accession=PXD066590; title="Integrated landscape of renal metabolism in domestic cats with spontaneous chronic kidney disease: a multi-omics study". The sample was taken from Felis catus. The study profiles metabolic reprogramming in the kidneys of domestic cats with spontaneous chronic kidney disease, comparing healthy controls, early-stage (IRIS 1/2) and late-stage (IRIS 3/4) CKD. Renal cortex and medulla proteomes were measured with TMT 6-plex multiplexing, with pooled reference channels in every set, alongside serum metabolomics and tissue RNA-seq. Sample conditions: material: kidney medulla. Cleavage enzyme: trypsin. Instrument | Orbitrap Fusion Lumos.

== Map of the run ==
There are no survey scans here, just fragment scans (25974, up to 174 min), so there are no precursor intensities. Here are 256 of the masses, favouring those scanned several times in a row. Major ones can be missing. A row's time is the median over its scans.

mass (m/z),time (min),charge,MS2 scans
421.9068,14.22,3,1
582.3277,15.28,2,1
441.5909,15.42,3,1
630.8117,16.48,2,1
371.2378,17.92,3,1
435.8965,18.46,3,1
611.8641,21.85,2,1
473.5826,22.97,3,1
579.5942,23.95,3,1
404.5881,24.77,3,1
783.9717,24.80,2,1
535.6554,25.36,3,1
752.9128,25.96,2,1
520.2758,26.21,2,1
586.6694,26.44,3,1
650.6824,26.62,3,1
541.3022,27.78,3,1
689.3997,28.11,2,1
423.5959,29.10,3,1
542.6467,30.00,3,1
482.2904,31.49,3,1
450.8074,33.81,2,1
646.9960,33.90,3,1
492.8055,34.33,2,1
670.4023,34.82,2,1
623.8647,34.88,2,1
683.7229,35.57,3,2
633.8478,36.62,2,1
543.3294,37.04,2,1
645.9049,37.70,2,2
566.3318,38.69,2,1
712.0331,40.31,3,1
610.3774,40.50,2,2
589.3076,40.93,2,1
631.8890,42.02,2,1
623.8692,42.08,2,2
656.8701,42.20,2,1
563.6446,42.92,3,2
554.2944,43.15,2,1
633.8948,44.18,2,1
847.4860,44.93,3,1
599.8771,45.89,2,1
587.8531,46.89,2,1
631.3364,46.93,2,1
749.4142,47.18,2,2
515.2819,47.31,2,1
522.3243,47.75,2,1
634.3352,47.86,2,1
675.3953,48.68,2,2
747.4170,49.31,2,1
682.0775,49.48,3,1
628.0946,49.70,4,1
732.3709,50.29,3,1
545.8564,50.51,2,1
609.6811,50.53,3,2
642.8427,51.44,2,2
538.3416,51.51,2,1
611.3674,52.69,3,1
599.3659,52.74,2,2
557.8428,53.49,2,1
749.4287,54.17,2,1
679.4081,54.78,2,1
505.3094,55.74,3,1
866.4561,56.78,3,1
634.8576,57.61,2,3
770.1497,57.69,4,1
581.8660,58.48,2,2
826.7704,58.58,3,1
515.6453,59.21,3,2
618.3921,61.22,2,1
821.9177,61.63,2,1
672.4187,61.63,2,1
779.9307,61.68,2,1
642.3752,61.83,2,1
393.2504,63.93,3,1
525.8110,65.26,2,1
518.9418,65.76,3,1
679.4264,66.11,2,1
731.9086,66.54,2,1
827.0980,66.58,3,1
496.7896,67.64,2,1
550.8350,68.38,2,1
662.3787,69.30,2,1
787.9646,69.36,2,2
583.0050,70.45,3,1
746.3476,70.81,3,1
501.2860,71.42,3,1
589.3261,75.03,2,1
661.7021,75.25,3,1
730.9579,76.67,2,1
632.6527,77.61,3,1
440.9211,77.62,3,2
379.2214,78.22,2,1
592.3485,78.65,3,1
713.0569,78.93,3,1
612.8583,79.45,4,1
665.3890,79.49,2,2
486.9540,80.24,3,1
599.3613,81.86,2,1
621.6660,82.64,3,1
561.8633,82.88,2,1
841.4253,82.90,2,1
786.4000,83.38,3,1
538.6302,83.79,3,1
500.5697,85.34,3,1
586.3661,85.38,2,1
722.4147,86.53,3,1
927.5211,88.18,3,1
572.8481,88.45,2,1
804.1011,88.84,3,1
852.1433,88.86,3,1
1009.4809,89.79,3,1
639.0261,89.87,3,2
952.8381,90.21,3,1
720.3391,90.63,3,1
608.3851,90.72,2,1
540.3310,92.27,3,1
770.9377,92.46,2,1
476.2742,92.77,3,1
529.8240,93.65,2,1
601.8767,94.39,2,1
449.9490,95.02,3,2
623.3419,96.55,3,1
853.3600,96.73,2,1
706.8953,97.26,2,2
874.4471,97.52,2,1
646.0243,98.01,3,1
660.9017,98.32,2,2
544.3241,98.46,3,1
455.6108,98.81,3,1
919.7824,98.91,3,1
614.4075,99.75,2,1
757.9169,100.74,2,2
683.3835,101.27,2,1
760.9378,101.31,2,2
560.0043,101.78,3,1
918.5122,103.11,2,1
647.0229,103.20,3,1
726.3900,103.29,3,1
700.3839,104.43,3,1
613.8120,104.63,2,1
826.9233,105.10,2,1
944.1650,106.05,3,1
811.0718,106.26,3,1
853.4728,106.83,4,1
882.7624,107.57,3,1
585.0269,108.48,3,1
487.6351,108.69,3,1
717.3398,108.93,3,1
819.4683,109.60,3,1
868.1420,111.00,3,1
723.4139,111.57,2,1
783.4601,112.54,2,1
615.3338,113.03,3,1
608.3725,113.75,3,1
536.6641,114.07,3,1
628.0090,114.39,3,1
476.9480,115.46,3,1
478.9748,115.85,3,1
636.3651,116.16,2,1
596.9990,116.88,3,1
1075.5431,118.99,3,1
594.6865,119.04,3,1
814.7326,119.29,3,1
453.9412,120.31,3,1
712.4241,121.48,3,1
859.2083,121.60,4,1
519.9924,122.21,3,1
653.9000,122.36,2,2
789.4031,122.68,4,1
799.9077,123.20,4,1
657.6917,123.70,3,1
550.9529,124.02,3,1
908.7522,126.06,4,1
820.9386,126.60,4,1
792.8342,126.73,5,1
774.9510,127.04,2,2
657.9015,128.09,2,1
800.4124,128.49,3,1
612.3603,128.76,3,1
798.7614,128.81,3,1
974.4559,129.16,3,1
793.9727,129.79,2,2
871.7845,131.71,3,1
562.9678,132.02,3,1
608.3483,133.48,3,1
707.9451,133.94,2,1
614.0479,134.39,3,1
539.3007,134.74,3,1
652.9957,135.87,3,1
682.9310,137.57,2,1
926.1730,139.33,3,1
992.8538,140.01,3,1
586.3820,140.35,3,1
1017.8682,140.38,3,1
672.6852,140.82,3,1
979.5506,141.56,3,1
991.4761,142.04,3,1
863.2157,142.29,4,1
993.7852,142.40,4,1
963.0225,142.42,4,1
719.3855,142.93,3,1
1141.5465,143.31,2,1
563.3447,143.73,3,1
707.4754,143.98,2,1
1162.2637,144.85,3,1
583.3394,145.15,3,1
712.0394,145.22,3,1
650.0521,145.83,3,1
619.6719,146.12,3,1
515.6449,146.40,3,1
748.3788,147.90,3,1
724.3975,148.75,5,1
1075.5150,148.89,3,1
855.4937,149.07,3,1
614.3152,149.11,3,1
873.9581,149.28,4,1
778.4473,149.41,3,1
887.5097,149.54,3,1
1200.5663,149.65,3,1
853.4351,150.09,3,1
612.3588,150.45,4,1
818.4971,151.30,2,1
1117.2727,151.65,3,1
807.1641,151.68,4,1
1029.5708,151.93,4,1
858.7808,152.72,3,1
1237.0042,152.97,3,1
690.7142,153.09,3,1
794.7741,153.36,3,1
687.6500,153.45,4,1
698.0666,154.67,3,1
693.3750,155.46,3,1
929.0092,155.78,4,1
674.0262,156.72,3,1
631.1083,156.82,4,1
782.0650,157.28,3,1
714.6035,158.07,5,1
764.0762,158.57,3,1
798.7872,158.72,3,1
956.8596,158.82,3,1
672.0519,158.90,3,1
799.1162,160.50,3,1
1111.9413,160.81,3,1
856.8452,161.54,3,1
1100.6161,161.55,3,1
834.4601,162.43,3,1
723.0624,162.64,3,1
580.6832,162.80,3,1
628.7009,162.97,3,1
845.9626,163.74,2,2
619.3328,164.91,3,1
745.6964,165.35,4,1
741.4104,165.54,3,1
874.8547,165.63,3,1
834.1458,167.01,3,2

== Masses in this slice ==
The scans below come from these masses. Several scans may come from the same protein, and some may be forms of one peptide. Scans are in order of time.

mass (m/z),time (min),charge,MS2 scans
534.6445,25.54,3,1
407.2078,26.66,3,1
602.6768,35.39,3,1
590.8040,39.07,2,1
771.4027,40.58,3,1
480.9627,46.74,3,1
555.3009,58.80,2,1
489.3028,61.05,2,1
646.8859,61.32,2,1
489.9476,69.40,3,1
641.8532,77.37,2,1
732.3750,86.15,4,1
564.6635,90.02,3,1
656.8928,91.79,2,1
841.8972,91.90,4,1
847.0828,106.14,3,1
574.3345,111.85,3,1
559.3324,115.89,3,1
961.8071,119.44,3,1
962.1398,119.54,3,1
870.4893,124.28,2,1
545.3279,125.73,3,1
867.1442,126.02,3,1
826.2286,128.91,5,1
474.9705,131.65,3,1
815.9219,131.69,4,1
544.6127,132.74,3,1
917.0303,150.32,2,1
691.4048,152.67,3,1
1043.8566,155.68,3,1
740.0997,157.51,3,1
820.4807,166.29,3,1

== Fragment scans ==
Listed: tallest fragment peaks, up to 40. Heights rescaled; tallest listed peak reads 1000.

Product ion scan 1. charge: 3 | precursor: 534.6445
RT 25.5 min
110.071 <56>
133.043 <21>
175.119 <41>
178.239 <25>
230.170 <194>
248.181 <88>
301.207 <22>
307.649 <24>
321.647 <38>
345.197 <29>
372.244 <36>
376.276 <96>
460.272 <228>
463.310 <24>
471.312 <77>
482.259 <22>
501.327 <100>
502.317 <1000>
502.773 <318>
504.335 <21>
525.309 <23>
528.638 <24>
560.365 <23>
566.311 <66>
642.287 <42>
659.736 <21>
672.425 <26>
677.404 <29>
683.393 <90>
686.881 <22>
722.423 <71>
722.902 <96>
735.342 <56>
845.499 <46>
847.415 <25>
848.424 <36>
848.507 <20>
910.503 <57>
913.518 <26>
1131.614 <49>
Fragment ions: 133.043: imm C(cam) | 175.119: y1 | 230.170: whole tag | 301.207: b1 | 372.244: b2 | 460.272: y6²⁺ | 471.312: b3 | 528.638: parent-H2O³⁺ | 566.311: y8²⁺ | 683.393: b5 | 1131.614: y8
Peptide call: (+229.16)-AAVPDAVGK(+229.16)C(+57.02)R (high)

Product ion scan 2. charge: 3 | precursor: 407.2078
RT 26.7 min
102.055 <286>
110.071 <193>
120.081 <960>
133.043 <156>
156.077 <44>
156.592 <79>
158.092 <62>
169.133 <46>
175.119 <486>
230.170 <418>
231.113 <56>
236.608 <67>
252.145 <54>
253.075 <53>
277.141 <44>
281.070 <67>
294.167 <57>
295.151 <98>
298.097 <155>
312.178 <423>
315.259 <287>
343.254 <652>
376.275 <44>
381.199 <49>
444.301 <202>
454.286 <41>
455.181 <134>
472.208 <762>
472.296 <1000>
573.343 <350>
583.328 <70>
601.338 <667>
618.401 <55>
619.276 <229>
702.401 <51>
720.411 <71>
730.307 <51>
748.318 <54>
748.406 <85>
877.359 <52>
Fragment ions: 102.055: imm E | 110.071: imm H | 120.081: imm F | 133.043: imm C(cam) | 156.592: y2²⁺ | 158.092: y1-NH3 | 175.119: y1 | 230.170: whole tag | 236.608: y3²⁺ | 294.167: y2-H2O | 295.151: y2-NH3 | 298.097: internal C(+57.02)H | 312.178: y2 | 315.259: a1 | 343.254: b1 | 444.301: a2 | 454.286: b2-H2O | 455.181: y3-NH3 | 472.208: y3 | 472.296: b2 | 573.343: a3 | 583.328: b3-H2O | 601.338: b3 | 619.276: y4 | 720.411: a4 | 730.307: y5-H2O | 748.318: y5 | 748.406: b4 | 877.359: y6
Peptide call: (+229.16)-IEEFC(+57.02)HR (high)

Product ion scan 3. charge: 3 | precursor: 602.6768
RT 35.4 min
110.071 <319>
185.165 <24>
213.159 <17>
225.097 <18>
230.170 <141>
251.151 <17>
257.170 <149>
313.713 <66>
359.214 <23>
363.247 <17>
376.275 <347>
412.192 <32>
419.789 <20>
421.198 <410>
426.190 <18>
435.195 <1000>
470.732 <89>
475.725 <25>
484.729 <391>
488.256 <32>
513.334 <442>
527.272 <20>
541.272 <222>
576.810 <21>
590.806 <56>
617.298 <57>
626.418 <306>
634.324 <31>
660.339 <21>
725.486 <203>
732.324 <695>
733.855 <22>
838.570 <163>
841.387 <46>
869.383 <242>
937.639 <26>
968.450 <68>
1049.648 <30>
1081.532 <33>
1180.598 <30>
Fragment ions: 110.071: imm H | 185.165: internal VL-CO | 213.159: internal VL | 230.170: whole tag | 251.151: internal LH | 257.170: y2²⁺ | 313.713: y3²⁺ | 359.214: b1 | 363.247: y4²⁺ | 376.275: y1 | 419.789: y5²⁺ | 426.190: b5-H2O²⁺ | 435.195: b5²⁺ | 475.725: b6-H2O²⁺ | 484.729: b6²⁺ | 488.256: b2 | 513.334: y2 | 541.272: b7²⁺ | 590.806: b8²⁺ | 617.298: b3 | 626.418: y3 | 725.486: y4 | 732.324: b4 | 838.570: y5 | 841.387: a5 | 869.383: b5 | 937.639: y6 | 968.450: b6 | 1081.532: b7 | 1180.598: b8
Peptide call: (+229.16)-EEEDHVLVLHK(+229.16) (high)

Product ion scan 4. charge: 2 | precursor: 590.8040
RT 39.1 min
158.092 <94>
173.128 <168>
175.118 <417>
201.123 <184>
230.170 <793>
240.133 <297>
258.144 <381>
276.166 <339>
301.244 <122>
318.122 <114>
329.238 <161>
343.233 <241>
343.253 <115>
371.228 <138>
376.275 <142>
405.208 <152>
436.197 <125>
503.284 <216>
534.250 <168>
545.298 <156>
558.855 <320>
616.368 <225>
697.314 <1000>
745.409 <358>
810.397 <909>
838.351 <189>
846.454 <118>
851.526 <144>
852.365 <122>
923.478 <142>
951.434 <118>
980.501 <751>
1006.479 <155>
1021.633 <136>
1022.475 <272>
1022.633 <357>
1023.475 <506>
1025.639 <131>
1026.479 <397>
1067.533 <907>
Fragment ions: 158.092: y1-NH3 | 175.118: y1 | 230.170: whole tag | 318.122: y2-NH3 | 343.253: b1 | 436.197: y3 | 503.284: b2 | 616.368: b3 | 745.409: b4 | 838.351: y6 | 846.454: b5 | 1006.479: b6
Peptide call: (+229.16)-LC(+57.02)LETC(+57.02)R (high)

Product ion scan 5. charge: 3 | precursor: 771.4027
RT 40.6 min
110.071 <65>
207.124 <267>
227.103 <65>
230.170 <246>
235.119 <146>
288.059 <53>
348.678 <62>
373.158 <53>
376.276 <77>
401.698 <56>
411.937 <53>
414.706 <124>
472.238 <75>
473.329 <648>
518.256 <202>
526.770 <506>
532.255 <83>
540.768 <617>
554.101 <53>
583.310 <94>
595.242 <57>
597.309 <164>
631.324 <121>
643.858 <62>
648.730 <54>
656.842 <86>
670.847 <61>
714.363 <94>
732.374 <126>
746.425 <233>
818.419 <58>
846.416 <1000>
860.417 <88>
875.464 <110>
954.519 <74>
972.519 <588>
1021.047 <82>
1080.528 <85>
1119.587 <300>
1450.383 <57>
Fragment ions: 110.071: imm H | 207.124: internal PH-CO | 227.103: internal PE | 230.170: whole tag | 235.119: internal PH | 376.276: y1 | 473.329: y2 | 532.255: b9-NH3²⁺ | 540.768: b9²⁺ | 597.309: b10²⁺ | 631.324: b5 | 670.847: b11²⁺ | 714.363: b6-H2O | 732.374: b6 | 746.425: y5 | 818.419: a7 | 846.416: b7 | 875.464: y6 | 972.519: y7 | 1080.528: b9 | 1119.587: y8
Peptide call: (+229.16)-GEGGTTNPHIFPEGSEPK(+229.16) (high)

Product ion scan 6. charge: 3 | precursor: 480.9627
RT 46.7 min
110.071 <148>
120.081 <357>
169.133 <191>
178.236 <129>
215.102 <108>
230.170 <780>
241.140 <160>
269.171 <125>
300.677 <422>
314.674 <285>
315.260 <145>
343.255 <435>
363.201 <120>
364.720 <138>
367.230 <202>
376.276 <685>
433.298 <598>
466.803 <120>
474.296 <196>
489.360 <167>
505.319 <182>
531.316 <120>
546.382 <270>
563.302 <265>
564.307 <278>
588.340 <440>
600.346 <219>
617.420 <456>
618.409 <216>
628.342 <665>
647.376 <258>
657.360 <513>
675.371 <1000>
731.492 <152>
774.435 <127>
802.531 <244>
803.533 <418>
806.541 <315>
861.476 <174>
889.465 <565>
Fragment ions: 110.071: imm H | 120.081: imm F | 230.170: whole tag | 241.140: b2²⁺ | 314.674: b3²⁺ | 363.201: b4²⁺ | 367.230: b1 | 376.276: y1 | 433.298: y2 | 546.382: y3 | 600.346: a3 | 617.420: y4 | 628.342: b3
Peptide call: (+229.16)-HNFPVALGK(+229.16) (high)

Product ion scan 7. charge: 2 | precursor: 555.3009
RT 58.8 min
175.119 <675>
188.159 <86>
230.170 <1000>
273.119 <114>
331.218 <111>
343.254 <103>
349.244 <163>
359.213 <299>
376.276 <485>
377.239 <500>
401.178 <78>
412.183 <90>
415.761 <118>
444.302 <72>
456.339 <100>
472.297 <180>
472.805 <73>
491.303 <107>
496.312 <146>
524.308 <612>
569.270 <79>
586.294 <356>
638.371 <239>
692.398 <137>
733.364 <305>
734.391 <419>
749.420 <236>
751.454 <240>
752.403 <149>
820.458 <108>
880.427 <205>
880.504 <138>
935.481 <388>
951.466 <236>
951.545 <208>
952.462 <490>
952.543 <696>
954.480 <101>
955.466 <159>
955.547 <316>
Fragment ions: 175.119: y1 | 230.170: whole tag | 273.119: y2-NH3 | 349.244: a1 | 377.239: b1 | 401.178: y4-NH3 | 412.183: internal PAGAD | 496.312: a2 | 524.308: b2 | 569.270: y6-NH3 | 586.294: y6 | 692.398: b4 | 733.364: y7 | 749.420: b5 | 820.458: b6 | 935.481: b7
Peptide call: (+229.16)-FFPAGADR (high)

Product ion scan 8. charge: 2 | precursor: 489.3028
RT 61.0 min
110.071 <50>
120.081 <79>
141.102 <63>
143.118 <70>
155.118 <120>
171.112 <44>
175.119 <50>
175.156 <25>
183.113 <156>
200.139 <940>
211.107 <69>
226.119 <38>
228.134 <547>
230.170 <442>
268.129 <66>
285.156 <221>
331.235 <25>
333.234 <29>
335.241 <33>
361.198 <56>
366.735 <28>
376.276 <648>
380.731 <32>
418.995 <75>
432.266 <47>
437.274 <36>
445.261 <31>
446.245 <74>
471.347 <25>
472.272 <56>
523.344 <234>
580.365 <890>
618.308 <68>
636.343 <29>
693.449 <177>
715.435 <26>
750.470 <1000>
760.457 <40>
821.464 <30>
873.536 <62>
Fragment ions: -
Peptide call: no peptide assigned

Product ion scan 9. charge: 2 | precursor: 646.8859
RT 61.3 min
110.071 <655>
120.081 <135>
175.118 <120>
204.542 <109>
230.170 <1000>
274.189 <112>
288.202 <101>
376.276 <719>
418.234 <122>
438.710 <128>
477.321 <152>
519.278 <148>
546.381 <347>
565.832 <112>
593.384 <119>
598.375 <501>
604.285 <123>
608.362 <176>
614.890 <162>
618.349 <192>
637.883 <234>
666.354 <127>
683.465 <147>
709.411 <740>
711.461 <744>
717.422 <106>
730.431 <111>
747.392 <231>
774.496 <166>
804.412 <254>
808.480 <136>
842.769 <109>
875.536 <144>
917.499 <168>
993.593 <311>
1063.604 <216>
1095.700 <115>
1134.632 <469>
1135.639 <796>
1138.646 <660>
Fragment ions: 230.170: whole tag | 376.276: y1 | 418.234: b2 | 519.278: b3 | 546.381: y3 | 618.349: b4 | 637.883: parent-H2O²⁺ | 747.392: b5 | 774.496: y5 | 804.412: b6 | 875.536: y6 | 917.499: b7
Peptide call: (+229.16)-GMTVEGLK(+229.16) (high)

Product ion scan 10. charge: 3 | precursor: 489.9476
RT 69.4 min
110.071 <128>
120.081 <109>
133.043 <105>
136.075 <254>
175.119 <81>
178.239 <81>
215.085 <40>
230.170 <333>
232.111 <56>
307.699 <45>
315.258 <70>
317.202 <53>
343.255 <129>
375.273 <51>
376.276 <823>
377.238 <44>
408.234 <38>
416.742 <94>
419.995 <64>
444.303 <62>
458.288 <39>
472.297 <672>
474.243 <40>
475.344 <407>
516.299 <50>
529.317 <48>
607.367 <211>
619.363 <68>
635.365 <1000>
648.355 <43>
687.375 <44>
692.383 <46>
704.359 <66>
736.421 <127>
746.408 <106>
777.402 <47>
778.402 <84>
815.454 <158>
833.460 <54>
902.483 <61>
Fragment ions: 133.043: imm C(cam) | 136.075: imm Y | 230.170: whole tag | 315.258: a1 | 343.255: b1 | 376.276: y1 | 408.234: y5-H2O²⁺ | 444.303: a2 | 472.297: b2 | 475.344: y2 | 607.367: a3 | 635.365: b3 | 736.421: y4 | 815.454: b5-H2O | 833.460: b5
Peptide call: (+229.16)-LEYPTC(+57.02)VK(+229.16) (high)

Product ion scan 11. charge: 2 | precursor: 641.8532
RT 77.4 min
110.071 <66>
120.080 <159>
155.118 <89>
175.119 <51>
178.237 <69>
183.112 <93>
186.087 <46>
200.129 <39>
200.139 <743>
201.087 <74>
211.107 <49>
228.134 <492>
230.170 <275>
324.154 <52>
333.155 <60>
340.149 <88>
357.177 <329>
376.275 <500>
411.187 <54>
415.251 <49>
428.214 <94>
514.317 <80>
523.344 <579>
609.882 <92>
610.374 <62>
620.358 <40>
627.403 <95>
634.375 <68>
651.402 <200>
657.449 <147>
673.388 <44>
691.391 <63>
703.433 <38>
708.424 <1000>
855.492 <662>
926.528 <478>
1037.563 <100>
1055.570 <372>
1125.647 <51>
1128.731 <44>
Fragment ions: 120.080: imm F | 186.087: internal GQ | 200.139: a2 | 201.087: internal EA | 211.107: b2-NH3 | 228.134: b2 | 230.170: whole tag | 333.155: internal FGQ | 340.149: b3-NH3 | 357.177: b3 | 376.275: y1 | 411.187: b4-NH3 | 428.214: b4 | 523.344: y2 | 634.375: y3-NH3 | 651.402: y3 | 691.391: y4-NH3 | 708.424: y4 | 855.492: y5 | 926.528: y6 | 1037.563: y7-H2O | 1055.570: y7
Peptide call: NIEAFGQFK(+229.16) (high)

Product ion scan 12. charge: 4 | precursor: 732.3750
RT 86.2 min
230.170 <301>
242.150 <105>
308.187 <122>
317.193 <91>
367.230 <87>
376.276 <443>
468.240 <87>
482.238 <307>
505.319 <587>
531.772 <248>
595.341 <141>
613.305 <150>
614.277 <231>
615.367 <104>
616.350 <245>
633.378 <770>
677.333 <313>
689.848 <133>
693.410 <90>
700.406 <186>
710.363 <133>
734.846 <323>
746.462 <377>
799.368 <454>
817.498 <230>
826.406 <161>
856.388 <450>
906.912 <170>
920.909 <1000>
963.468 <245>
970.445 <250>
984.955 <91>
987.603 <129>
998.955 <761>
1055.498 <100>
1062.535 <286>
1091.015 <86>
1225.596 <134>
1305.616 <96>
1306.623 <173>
Fragment ions: 230.170: whole tag | 242.150: internal IQ | 308.187: y3-H2O²⁺ | 317.193: y3²⁺ | 367.230: b1 | 376.276: y1 | 482.238: b6²⁺ | 505.319: y2 | 531.772: b7²⁺ | 595.341: b3 | 613.305: b8²⁺ | 614.277: b13³⁺ | 615.367: y3-H2O | 616.350: y3-NH3 | 633.378: y3 | 677.333: b9²⁺ | 734.846: b10²⁺ | 746.462: y4 | 799.368: b11²⁺ | 817.498: y5 | 826.406: b5 | 856.388: b12²⁺ | 920.909: b13²⁺ | 963.468: b6 | 970.445: b14²⁺ | 987.603: y7 | 998.955: b15²⁺ | 1055.498: b16²⁺ | 1062.535: b7 | 1091.015: b17²⁺ | 1225.596: b8
Peptide call: (+229.16)-HIDC(+57.02)AHVYQN(+0.98)ENEVGLAIQEK(+229.16) (fairly high)

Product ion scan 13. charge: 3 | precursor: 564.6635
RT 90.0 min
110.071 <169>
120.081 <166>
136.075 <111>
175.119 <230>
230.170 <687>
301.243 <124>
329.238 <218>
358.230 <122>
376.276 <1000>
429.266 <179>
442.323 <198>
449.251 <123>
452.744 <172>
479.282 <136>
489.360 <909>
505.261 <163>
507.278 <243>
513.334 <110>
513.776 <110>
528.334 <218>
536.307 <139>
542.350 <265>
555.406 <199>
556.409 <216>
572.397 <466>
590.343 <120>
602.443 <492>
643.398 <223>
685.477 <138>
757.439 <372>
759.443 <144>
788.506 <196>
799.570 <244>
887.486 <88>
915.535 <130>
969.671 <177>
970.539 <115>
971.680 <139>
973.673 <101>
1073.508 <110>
Fragment ions: 230.170: whole tag | 358.230: b1 | 376.276: y1 | 429.266: b2 | 489.360: y2 | 542.350: b3 | 602.443: y3 | 643.398: b4 | 757.439: b5 | 788.506: y5 | 1073.508: b8-NH3
Peptide call: (+229.16)-QALTNM(+15.99)GEILK(+229.16) (high)

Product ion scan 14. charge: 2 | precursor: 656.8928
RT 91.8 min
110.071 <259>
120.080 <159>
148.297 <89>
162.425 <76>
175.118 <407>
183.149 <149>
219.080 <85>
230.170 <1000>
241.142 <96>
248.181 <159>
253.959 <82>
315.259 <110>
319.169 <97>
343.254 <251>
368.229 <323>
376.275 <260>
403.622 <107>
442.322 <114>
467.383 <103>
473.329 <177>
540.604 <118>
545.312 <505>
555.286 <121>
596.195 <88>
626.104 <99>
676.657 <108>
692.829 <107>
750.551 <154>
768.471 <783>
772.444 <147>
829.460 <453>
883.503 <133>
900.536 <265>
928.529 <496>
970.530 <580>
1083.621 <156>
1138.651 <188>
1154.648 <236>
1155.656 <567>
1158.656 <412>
Fragment ions: 175.118: y1 | 230.170: whole tag | 315.259: a1 | 343.254: b1 | 368.229: y3-NH3 | 545.312: b3 | 768.471: y8 | 772.444: b6 | 829.460: b7 | 883.503: y9 | 900.536: a8 | 928.529: b8 | 970.530: y10
Peptide call: (+229.16)-ISDLGGGVPLR (high)

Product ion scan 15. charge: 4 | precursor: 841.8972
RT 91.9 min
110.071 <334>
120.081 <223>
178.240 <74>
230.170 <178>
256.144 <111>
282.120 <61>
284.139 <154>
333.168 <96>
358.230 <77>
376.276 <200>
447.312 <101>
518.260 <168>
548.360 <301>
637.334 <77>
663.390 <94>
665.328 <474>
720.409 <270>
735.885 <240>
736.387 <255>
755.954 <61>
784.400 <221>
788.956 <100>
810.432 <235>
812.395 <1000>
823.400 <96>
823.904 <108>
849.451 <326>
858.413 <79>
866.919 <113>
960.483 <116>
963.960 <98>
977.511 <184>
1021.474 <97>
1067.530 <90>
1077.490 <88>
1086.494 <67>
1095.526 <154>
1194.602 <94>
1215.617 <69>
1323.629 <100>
Fragment ions: 110.071: imm H | 120.081: imm F | 230.170: whole tag | 256.144: internal PW-CO | 282.120: internal GHS | 284.139: internal PW | 358.230: b1 | 376.276: y1 | 447.312: y2 | 518.260: b2 | 548.360: y3 | 637.334: a3 | 663.390: y4 | 665.328: b3 | 720.409: y5 | 784.400: a4 | 812.395: b4 | 823.400: y14²⁺ | 823.904: y14²⁺+i | 849.451: y6 | 858.413: y15-NH3²⁺ | 866.919: y15²⁺ | 960.483: y7-NH3 | 963.960: y17²⁺ | 977.511: y7 | 1021.474: y18²⁺ | 1067.530: a6 | 1077.490: y19-NH3²⁺ | 1095.526: b6 | 1194.602: b7 | 1215.617: y9 | 1323.629: b8
Peptide call: (+229.16)-QC(+57.02)FFPWVEN(+0.98)GHSASSGQTHQEGDTAK(+229.16) (fairly high)

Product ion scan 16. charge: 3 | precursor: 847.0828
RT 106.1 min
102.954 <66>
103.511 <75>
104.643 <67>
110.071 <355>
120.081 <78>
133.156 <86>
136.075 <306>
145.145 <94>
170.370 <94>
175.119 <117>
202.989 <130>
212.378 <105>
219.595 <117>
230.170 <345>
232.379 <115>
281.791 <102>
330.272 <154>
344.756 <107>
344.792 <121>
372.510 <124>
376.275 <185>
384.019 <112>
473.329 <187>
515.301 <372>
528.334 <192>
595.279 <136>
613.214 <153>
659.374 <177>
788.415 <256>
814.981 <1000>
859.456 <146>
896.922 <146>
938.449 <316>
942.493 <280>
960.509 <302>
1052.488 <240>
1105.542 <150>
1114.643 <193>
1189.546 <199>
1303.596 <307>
Fragment ions: 110.071: imm H | 120.081: imm F | 136.075: imm Y | 175.119: y1 | 230.170: whole tag | 528.334: b3 | 595.279: y9²⁺ | 659.374: b4 | 788.415: b5 | 859.456: b6 | 938.449: y7 | 942.493: b7-H2O | 960.509: b7 | 1052.488: y8 | 1189.546: y9 | 1303.596: y10
Peptide call: (+229.16)-NLAMEATYINHNFSQQC(+57.02)LR (high)

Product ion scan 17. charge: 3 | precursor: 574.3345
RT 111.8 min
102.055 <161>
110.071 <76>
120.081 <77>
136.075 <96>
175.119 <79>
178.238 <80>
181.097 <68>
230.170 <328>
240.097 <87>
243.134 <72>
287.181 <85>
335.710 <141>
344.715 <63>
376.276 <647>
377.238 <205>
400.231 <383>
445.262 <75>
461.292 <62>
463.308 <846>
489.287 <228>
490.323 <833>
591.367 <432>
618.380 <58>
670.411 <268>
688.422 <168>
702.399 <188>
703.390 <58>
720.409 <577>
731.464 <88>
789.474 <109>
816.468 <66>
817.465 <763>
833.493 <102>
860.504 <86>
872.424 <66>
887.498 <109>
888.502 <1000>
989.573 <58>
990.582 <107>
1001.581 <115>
Fragment ions: 102.055: imm E | 120.081: imm F | 230.170: whole tag | 243.134: internal IE | 287.181: y3-H2O²⁺ | 376.276: y1 | 377.238: b1 | 463.308: y2 | 490.323: b2 | 591.367: y3 | 670.411: b4-H2O | 688.422: b4 | 702.399: y4-H2O | 720.409: y4 | 789.474: a5 | 816.468: y5-NH3 | 817.465: b5 | 833.493: y5 | 860.504: a6 | 887.498: y6-NH3 | 888.502: b6 | 1001.581: b7
Peptide call: (+229.16)-FIPTEAIEQSK(+229.16) (high)

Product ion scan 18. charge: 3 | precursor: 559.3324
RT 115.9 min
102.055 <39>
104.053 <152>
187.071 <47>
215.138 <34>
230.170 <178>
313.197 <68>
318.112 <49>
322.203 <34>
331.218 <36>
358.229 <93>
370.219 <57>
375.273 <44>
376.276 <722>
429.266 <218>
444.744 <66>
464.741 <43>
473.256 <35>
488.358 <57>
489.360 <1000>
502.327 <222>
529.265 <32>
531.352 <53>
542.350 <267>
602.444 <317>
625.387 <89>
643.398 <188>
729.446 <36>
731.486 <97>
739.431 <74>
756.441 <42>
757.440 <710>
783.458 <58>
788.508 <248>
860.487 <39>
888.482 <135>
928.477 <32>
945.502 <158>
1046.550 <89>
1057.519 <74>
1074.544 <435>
Against scan 13, this peptide measures about 15.99 Da lighter. The peaks in common include scan 13's b2, b3, b4, b5, y1, y2, y3 and y5.
Fragment ions: 102.055: imm E | 104.053: imm M | 187.071: internal GE | 215.138: internal LT | 230.170: whole tag | 318.112: internal MGE | 358.229: b1 | 376.276: y1 | 429.266: b2 | 489.360: y2 | 542.350: b3 | 602.444: y3 | 625.387: b4-H2O | 643.398: b4 | 729.446: a5 | 731.486: y4 | 739.431: b5-H2O | 757.440: b5 | 788.508: y5 | 860.487: a6 | 888.482: b6 | 928.477: b7-NH3 | 945.502: b7 | 1046.550: a8 | 1057.519: b8-NH3 | 1074.544: b8
Peptide call: (+229.16)-QALTNMGEILK(+229.16) (high)

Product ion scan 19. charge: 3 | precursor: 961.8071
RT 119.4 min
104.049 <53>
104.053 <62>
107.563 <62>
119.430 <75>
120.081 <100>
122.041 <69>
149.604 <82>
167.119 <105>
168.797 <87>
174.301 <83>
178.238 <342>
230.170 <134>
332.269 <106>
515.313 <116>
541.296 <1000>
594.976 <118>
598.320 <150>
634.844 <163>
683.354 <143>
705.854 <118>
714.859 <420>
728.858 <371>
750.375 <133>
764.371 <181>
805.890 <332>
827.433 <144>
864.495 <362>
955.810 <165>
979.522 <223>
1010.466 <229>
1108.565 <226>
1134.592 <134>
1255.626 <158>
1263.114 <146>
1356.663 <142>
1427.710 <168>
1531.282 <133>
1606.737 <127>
Fragment ions: 120.081: imm F | 230.170: whole tag | 515.313: b2 | 541.296: b8²⁺ | 598.320: b9²⁺ | 705.854: y12-NH3²⁺ | 728.858: b11²⁺ | 764.371: b12²⁺ | 805.890: b13-H2O²⁺ | 864.495: y7 | 955.810: parent-H2O³⁺ | 979.522: y8 | 1010.466: b16²⁺ | 1108.565: y9 | 1255.626: y10 | 1263.114: y22²⁺ | 1356.663: y11 | 1427.710: y12
Peptide call: (+229.16)-ERPGPSLDNTC(+57.02)ATFEDSLVLYNR (fairly high)

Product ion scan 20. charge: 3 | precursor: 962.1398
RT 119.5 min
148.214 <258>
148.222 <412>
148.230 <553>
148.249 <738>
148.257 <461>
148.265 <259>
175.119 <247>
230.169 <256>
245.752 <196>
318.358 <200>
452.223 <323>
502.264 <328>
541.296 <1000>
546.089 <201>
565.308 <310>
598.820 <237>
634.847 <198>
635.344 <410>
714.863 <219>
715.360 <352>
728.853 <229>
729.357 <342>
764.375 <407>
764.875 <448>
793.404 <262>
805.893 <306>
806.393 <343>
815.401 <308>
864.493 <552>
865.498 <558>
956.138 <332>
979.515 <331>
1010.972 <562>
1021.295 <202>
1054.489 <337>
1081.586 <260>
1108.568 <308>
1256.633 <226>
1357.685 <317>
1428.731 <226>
Compared with scan 19, this peptide measures about 1.00 Da heavier. Shared peaks include scan 19's b8²⁺, y7, y8 and y9. Moved by the same mass, divided by the ion's charge: scan 19's b9²⁺ to 598.820, b11²⁺ to 729.357, b12²⁺ to 764.875, b16²⁺ to 1010.972.
Fragment ions: 175.119: y1 | 230.169: whole tag | 452.223: y3 | 541.296: b8²⁺ | 565.308: y4 | 598.820: b9²⁺ | 729.357: b11²⁺ | 764.875: b12²⁺ | 806.393: b13-H2O²⁺ | 815.401: b13²⁺ | 864.493: y7 | 865.498: y7+i | 956.138: parent-H2O³⁺ | 979.515: y8 | 1010.972: b16²⁺ | 1054.489: b17²⁺ | 1081.586: b8 | 1108.568: y9
Peptide call: (+229.16)-ERPGPSLDN(+0.98)TC(+57.02)ATFEDSLVLYNR (medium)

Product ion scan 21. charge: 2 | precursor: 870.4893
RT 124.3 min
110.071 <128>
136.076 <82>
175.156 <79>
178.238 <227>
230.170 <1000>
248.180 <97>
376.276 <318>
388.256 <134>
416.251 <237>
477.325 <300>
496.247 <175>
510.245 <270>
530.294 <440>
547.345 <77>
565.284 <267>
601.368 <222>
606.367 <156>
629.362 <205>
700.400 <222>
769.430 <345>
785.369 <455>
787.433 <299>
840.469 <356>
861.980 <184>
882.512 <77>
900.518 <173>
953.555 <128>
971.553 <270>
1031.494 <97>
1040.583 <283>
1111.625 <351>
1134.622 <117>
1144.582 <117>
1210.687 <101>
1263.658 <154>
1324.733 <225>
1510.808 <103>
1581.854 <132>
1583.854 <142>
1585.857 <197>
Fragment ions: 136.076: imm Y | 230.170: whole tag | 376.276: y1 | 388.256: a1 | 416.251: b1 | 477.325: y2 | 530.294: b2 | 601.368: a3 | 606.367: y3 | 629.362: b3 | 700.400: b4 | 769.430: y4 | 787.433: b5 | 840.469: y5 | 861.980: parent-NH3²⁺ | 882.512: b6-H2O | 900.518: b6 | 953.555: y6 | 971.553: b7 | 1040.583: y7 | 1111.625: y8 | 1134.622: b8 | 1210.687: y9 | 1263.658: b9 | 1324.733: y10
Peptide call: (+229.16)-WNVASLAYETK(+229.16) (high)

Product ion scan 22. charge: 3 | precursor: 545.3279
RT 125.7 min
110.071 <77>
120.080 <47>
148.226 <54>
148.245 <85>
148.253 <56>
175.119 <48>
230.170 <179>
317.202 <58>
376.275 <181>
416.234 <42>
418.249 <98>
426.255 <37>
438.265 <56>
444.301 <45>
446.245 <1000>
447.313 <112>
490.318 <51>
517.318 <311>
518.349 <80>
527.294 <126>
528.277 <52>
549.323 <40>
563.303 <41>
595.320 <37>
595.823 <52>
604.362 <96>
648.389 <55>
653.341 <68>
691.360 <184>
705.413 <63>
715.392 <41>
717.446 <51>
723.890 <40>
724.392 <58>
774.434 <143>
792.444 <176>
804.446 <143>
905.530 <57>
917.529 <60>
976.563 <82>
Fragment ions: 120.080: imm F | 230.170: whole tag | 376.275: y1 | 416.234: b2 | 490.318: y2 | 563.303: b3 | 604.362: y3 | 691.360: b4 | 717.446: y4 | 804.446: b5 | 917.529: b6
Peptide call: (+229.16)-EGFQLLLNNK(+229.16) (high)

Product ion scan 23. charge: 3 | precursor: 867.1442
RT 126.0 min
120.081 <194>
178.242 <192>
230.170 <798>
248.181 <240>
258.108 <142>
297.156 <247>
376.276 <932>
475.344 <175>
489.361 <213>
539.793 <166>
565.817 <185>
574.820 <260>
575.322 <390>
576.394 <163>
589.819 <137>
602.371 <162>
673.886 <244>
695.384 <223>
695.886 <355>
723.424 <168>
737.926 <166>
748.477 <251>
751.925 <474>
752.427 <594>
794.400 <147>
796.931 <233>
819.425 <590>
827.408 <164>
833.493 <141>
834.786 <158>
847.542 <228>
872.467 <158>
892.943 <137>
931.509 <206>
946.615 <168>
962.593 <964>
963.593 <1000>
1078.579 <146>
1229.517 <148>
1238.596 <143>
Fragment ions: 120.081: imm F | 230.170: whole tag | 376.276: y1 | 475.344: y2 | 576.394: y3 | 602.371: b4 | 748.477: y5 | 752.427: y12-H2O²⁺ | 847.542: y6 | 931.509: b7 | 946.615: y7 | 1078.579: b8 | 1238.596: b9
Peptide call: (+229.16)-TGTLQSNFC(+57.02)TSNLVVTATVK(+229.16) (high)

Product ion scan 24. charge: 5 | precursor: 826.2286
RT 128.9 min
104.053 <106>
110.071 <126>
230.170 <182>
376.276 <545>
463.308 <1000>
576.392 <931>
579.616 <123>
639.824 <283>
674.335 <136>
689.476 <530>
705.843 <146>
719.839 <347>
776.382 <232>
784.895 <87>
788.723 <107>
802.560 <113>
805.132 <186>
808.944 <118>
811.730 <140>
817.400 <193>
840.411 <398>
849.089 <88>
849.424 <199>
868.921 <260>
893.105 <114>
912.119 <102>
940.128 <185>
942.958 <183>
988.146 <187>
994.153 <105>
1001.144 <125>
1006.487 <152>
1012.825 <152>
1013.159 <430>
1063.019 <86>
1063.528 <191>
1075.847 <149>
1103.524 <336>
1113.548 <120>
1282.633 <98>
Fragment ions: 104.053: imm M | 110.071: imm H | 230.170: whole tag | 376.276: y1 | 463.308: y2 | 576.392: y3 | 639.824: b7²⁺ | 689.476: y4 | 719.839: b8²⁺ | 776.382: b9²⁺ | 802.560: y5 | 817.400: b17³⁺ | 840.411: b10²⁺ | 868.921: b11²⁺ | 893.105: b20³⁺ | 912.119: b21³⁺ | 1006.487: b13²⁺ | 1012.825: b25³⁺ | 1013.159: b25³⁺+i | 1063.019: b14²⁺ | 1063.528: b14²⁺+i | 1113.548: b15²⁺
Peptide call: (+229.16)-K(+229.16)EAESC(+57.02)DC(+57.02)LQGFQLTHSLGGGTGSGMGTLLISK(+229.16) (high)

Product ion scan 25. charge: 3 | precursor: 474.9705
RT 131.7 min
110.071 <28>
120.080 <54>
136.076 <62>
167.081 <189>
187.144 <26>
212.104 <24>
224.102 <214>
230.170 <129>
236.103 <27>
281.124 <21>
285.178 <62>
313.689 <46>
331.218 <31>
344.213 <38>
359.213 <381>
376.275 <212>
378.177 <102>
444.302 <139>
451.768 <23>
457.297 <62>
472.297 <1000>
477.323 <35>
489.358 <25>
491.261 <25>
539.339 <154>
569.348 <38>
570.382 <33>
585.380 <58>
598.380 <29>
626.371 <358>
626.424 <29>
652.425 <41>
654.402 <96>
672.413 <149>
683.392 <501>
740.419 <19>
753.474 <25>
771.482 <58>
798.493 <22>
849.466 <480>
Fragment ions: 136.076: imm Y | 230.170: whole tag | 376.275: y1 | 444.302: a2 | 472.297: b2 | 539.339: y2 | 585.380: b3 | 652.425: y3 | 654.402: b4-H2O | 672.413: b4 | 753.474: b5-H2O | 771.482: b5
Peptide call: (+229.16)-LELSVLYK(+229.16) (high)

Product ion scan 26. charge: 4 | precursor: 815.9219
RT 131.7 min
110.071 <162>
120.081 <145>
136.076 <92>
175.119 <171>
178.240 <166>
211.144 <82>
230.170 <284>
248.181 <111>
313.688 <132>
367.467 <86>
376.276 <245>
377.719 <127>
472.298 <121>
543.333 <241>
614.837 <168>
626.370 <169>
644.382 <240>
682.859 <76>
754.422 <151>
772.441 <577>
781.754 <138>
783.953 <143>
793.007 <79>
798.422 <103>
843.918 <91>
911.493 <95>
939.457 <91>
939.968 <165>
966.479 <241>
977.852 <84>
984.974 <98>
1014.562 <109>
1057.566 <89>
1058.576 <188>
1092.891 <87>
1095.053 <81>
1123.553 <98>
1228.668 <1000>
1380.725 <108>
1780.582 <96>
Fragment ions: 110.071: imm H | 120.081: imm F | 136.076: imm Y | 175.119: y1 | 230.170: whole tag | 472.298: b2 | 543.333: b3 | 614.837: y11²⁺ | 626.370: b4-H2O | 644.382: b4 | 754.422: b5-H2O | 772.441: b5 | 966.479: y17²⁺ | 1014.562: b7 | 1057.566: y9-NH3 | 1058.576: y9-NH3+i | 1095.053: y20²⁺ | 1123.553: y21²⁺ | 1228.668: y11
Peptide call: (+229.16)-ELATQLEGTGVTC(+57.02)YAAHPGPVNSELFLR picked at isotope +1 (fairly high)

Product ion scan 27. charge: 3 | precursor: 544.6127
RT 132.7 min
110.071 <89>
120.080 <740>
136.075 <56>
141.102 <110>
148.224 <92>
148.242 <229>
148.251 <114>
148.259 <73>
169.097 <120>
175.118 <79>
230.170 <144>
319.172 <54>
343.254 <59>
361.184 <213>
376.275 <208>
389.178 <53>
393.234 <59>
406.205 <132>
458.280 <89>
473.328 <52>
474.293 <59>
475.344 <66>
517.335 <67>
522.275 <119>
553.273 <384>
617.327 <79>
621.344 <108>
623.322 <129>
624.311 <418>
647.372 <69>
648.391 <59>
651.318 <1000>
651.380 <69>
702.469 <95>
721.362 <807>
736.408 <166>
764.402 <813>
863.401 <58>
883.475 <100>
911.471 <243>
Fragment ions: 120.080: imm F | 136.075: imm Y | 141.102: internal PA-CO | 169.097: internal PA | 175.118: y1 | 230.170: whole tag | 319.172: y3 | 361.184: y7²⁺ | 389.178: y4-NH3 | 393.234: b1 | 406.205: y4 | 522.275: b2 | 553.273: y5 | 623.322: a3 | 624.311: y6 | 651.318: b3 | 721.362: y7 | 736.408: a4 | 764.402: b4 | 883.475: a5 | 911.471: b5
Peptide call: (+229.16)-YEELFPAFSGSR (high)

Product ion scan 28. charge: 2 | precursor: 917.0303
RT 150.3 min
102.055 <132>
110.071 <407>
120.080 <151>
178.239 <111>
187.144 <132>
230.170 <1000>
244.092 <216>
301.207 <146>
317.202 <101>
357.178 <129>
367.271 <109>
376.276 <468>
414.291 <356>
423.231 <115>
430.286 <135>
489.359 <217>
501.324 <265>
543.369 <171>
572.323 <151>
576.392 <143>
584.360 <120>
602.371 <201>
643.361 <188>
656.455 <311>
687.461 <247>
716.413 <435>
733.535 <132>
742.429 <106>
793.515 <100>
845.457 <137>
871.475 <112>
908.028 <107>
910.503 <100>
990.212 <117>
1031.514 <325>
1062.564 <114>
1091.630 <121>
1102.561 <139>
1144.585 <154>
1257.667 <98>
Fragment ions: 102.055: imm E | 230.170: whole tag | 376.276: y1 | 489.359: y2 | 572.323: b3 | 576.392: y3 | 643.361: b4 | 742.429: b5 | 871.475: b6 | 908.028: parent-H2O²⁺ | 1091.630: y7 | 1144.585: b8 | 1257.667: b9
Peptide call: (+229.16)-VNEAVEC(+57.02)LLSLK(+229.16) (high)

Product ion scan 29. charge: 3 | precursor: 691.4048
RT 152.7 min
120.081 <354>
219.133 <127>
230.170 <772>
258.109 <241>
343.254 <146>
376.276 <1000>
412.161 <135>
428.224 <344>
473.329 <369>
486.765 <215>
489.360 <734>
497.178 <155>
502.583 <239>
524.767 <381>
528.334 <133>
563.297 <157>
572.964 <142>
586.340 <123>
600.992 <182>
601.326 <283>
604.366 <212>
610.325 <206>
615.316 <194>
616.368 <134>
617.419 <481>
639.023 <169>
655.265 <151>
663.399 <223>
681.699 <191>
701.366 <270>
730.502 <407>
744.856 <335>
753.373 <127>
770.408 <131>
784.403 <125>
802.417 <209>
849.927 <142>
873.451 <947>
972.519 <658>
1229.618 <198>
Fragment ions: 230.170: whole tag | 258.109: internal QE | 376.276: y1 | 489.360: y2 | 586.340: b3 | 617.419: y3 | 701.366: b4 | 730.502: y4 | 784.403: b5-H2O | 802.417: b5 | 873.451: b6 | 972.519: b7 | 1229.618: b9
Peptide call: (+229.16)-EQVDTAVQELLQLK(+229.16) (high)

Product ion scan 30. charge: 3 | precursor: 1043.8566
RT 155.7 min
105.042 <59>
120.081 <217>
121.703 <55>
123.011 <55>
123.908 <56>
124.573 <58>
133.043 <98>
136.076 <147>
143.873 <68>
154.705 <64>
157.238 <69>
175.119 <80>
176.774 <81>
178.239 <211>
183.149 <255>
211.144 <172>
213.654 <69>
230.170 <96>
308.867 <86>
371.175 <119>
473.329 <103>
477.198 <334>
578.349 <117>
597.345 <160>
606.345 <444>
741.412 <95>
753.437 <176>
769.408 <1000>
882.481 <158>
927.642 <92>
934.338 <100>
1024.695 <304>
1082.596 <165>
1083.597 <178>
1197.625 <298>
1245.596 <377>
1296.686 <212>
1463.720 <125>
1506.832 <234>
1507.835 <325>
Fragment ions: 120.081: imm F | 133.043: imm C(cam) | 136.076: imm Y | 175.119: y1 | 183.149: internal PI-CO | 211.144: internal PI | 230.170: whole tag | 371.175: internal C(+57.02)PI | 477.198: internal PTYD | 578.349: a3 | 597.345: y5 | 606.345: b3 | 741.412: a4 | 753.437: y7 | 769.408: b4 | 882.481: y8 | 1082.596: y10 | 1083.597: y10+i | 1197.625: y11 | 1245.596: b8 | 1296.686: y12 | 1463.720: b10 | 1506.832: y14 | 1507.835: y14+i
Peptide call: (+229.16)-YNVYPTYDFAC(+57.02)PIVDSIEGVTHALR (high)

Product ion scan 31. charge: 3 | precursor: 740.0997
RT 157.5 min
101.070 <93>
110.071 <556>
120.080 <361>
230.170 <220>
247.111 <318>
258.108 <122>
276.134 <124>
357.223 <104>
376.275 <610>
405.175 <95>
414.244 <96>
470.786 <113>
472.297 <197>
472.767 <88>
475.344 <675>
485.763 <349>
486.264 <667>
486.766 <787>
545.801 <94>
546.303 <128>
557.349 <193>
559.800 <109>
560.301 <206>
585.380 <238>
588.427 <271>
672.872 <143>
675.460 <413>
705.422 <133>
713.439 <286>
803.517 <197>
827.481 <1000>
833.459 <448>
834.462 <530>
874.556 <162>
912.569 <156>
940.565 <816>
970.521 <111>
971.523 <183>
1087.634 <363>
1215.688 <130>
Fragment ions: 101.070: imm Q | 120.080: imm F | 230.170: whole tag | 258.108: internal QE | 276.134: internal FQ | 376.275: y1 | 405.175: internal FQE | 472.297: b2 | 475.344: y2 | 585.380: b3 | 588.427: y3 | 675.460: y4 | 713.439: b4 | 803.517: y5 | 827.481: b5 | 874.556: y6 | 912.569: a6 | 940.565: b6 | 1087.634: b7 | 1215.688: b8
Peptide call: (+229.16)-IEIQNIFQEAQSLVK(+229.16) (high)

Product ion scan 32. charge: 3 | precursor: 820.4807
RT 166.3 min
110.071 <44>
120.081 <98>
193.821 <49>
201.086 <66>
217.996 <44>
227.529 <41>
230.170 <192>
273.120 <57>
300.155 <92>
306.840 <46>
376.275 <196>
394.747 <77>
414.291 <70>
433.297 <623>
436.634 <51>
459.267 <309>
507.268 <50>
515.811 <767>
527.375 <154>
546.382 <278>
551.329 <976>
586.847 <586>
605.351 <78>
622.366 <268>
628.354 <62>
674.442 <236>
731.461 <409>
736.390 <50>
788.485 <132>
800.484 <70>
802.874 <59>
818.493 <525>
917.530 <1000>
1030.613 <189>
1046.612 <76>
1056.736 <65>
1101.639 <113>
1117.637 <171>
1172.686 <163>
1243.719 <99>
Fragment ions: 120.081: imm F | 201.086: internal AE | 230.170: whole tag | 273.120: internal SGQ | 300.155: internal GEL | 376.275: y1 | 414.291: b2 | 433.297: y2 | 527.375: b3 | 546.382: y3 | 674.442: b4 | 731.461: b5 | 788.485: b6 | 800.484: y6-H2O | 818.493: y6 | 917.530: b7 | 1030.613: b8 | 1046.612: y8 | 1101.639: b9 | 1117.637: y9 | 1172.686: b10 | 1243.719: b11
Peptide call: (+229.16)-ALIFGGELAAAVAEVSGQLGK(+229.16) (high)

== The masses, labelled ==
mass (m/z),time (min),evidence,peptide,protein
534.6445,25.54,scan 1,(+229.16)-AAVPDAVGK(+229.16)C(+57.02)R,ATP1A1
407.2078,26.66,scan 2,(+229.16)-IEEFC(+57.02)HR,P4HB
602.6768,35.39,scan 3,(+229.16)-EEEDHVLVLHK(+229.16),P4HB
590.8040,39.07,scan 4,(+229.16)-LC(+57.02)LETC(+57.02)R,SLC6A18
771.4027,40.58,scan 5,(+229.16)-GEGGTTNPHIFPEGSEPK(+229.16),OTUB1
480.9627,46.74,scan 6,(+229.16)-HNFPVALGK(+229.16),Sushi domain-containing protein (A0ABI7WAM4)
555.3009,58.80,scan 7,(+229.16)-FFPAGADR,P4HB
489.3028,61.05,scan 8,unassigned,-
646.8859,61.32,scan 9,(+229.16)-GMTVEGLK(+229.16),EPRS1
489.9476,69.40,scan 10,(+229.16)-LEYPTC(+57.02)VK(+229.16),Sushi domain-containing protein (A0ABI7WAM4)
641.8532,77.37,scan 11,NIEAFGQFK(+229.16),Complement component C9 (A0ABI8A5A3)
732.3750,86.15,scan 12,(+229.16)-HIDC(+57.02)AHVYQN(+0.98)ENEVGLAIQEK(+229.16),AKR1B1
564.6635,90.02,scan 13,(+229.16)-QALTNM(+15.99)GEILK(+229.16),2-iminobutanoate/2-iminopropanoate deaminase (A0ABI7YKF6)
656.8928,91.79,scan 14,(+229.16)-ISDLGGGVPLR,PDK3
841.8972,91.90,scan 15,(+229.16)-QC(+57.02)FFPWVEN(+0.98)GHSASSGQTHQEGDTAK(+229.16),Sushi domain-containing protein (A0ABI7WAM4)
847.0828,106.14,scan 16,(+229.16)-NLAMEATYINHNFSQQC(+57.02)LR,EIF3D
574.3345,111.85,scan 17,(+229.16)-FIPTEAIEQSK(+229.16),Complement component C9 (A0ABI8A5A3)
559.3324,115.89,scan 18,(+229.16)-QALTNMGEILK(+229.16),2-iminobutanoate/2-iminopropanoate deaminase (A0ABI7YKF6)
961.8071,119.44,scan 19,(+229.16)-ERPGPSLDNTC(+57.02)ATFEDSLVLYNR,EPRS1
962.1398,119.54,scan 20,(+229.16)-ERPGPSLDN(+0.98)TC(+57.02)ATFEDSLVLYNR (uncertain),"EPRS1, if the peptide is right"
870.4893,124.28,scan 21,(+229.16)-WNVASLAYETK(+229.16),Complement component C9 (A0ABI8A5A3)
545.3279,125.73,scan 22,(+229.16)-EGFQLLLNNK(+229.16),RMDN3
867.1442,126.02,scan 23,(+229.16)-TGTLQSNFC(+57.02)TSNLVVTATVK(+229.16),PCOLCE
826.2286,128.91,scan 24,(+229.16)-K(+229.16)EAESC(+57.02)DC(+57.02)LQGFQLTHSLGGGTGSGMGTLLISK(+229.16),TUBB4B
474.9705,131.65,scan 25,(+229.16)-LELSVLYK(+229.16),OTUB1
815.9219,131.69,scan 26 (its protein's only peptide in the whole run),(+229.16)-ELATQLEGTGVTC(+57.02)YAAHPGPVNSELFLR picked at isotope +1,DHRS13 (rests on one peptide)
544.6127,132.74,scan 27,(+229.16)-YEELFPAFSGSR,NAPA
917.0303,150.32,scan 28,(+229.16)-VNEAVEC(+57.02)LLSLK(+229.16),EPRS1
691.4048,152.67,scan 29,(+229.16)-EQVDTAVQELLQLK(+229.16),EPRS1
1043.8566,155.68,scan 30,(+229.16)-YNVYPTYDFAC(+57.02)PIVDSIEGVTHALR,EPRS1
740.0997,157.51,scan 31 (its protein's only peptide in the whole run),(+229.16)-IEIQNIFQEAQSLVK(+229.16),BAG5 (rests on one peptide)
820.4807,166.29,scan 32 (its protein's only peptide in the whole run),(+229.16)-ALIFGGELAAAVAEVSGQLGK(+229.16),SLC27A1 (rests on one peptide)

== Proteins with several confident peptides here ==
- Scans 2, 3 and 7: 3 peptides of Protein disulfide-isomerase (P4HB, A0ABI7YP54). These scans cover residues 23-33, 341-347 and 447-454 of its 510 residues.
- Scans 5 and 25: 2 peptides of Ubiquitin thioesterase (OTUB1, A0ABI8AJF0). These scans cover residues 62-69 and 249-266 of its 281 residues.
- Scans 6, 10 and 15: 3 peptides of Sushi domain-containing protein (LOC101085428, A0ABI7WAM4). These scans cover residues 108-116, 153-178 and 330-337 of its 340 residues.
- Scans 9, 19, 28, 29 and 30: 5 peptides of Glutamate--tRNA ligase (EPRS1, A0ABI7W2Q3). These scans cover residues 371-395, 465-472, 741-763, 856-867 and 932-945 of its 1576 residues. Scan 20 may belong here too.
- Scans 11, 17 and 21: 3 peptides of Complement component C9 (C9, A0ABI8A5A3). These scans cover residues 66-74, 197-207 and 243-253 of its 562 residues.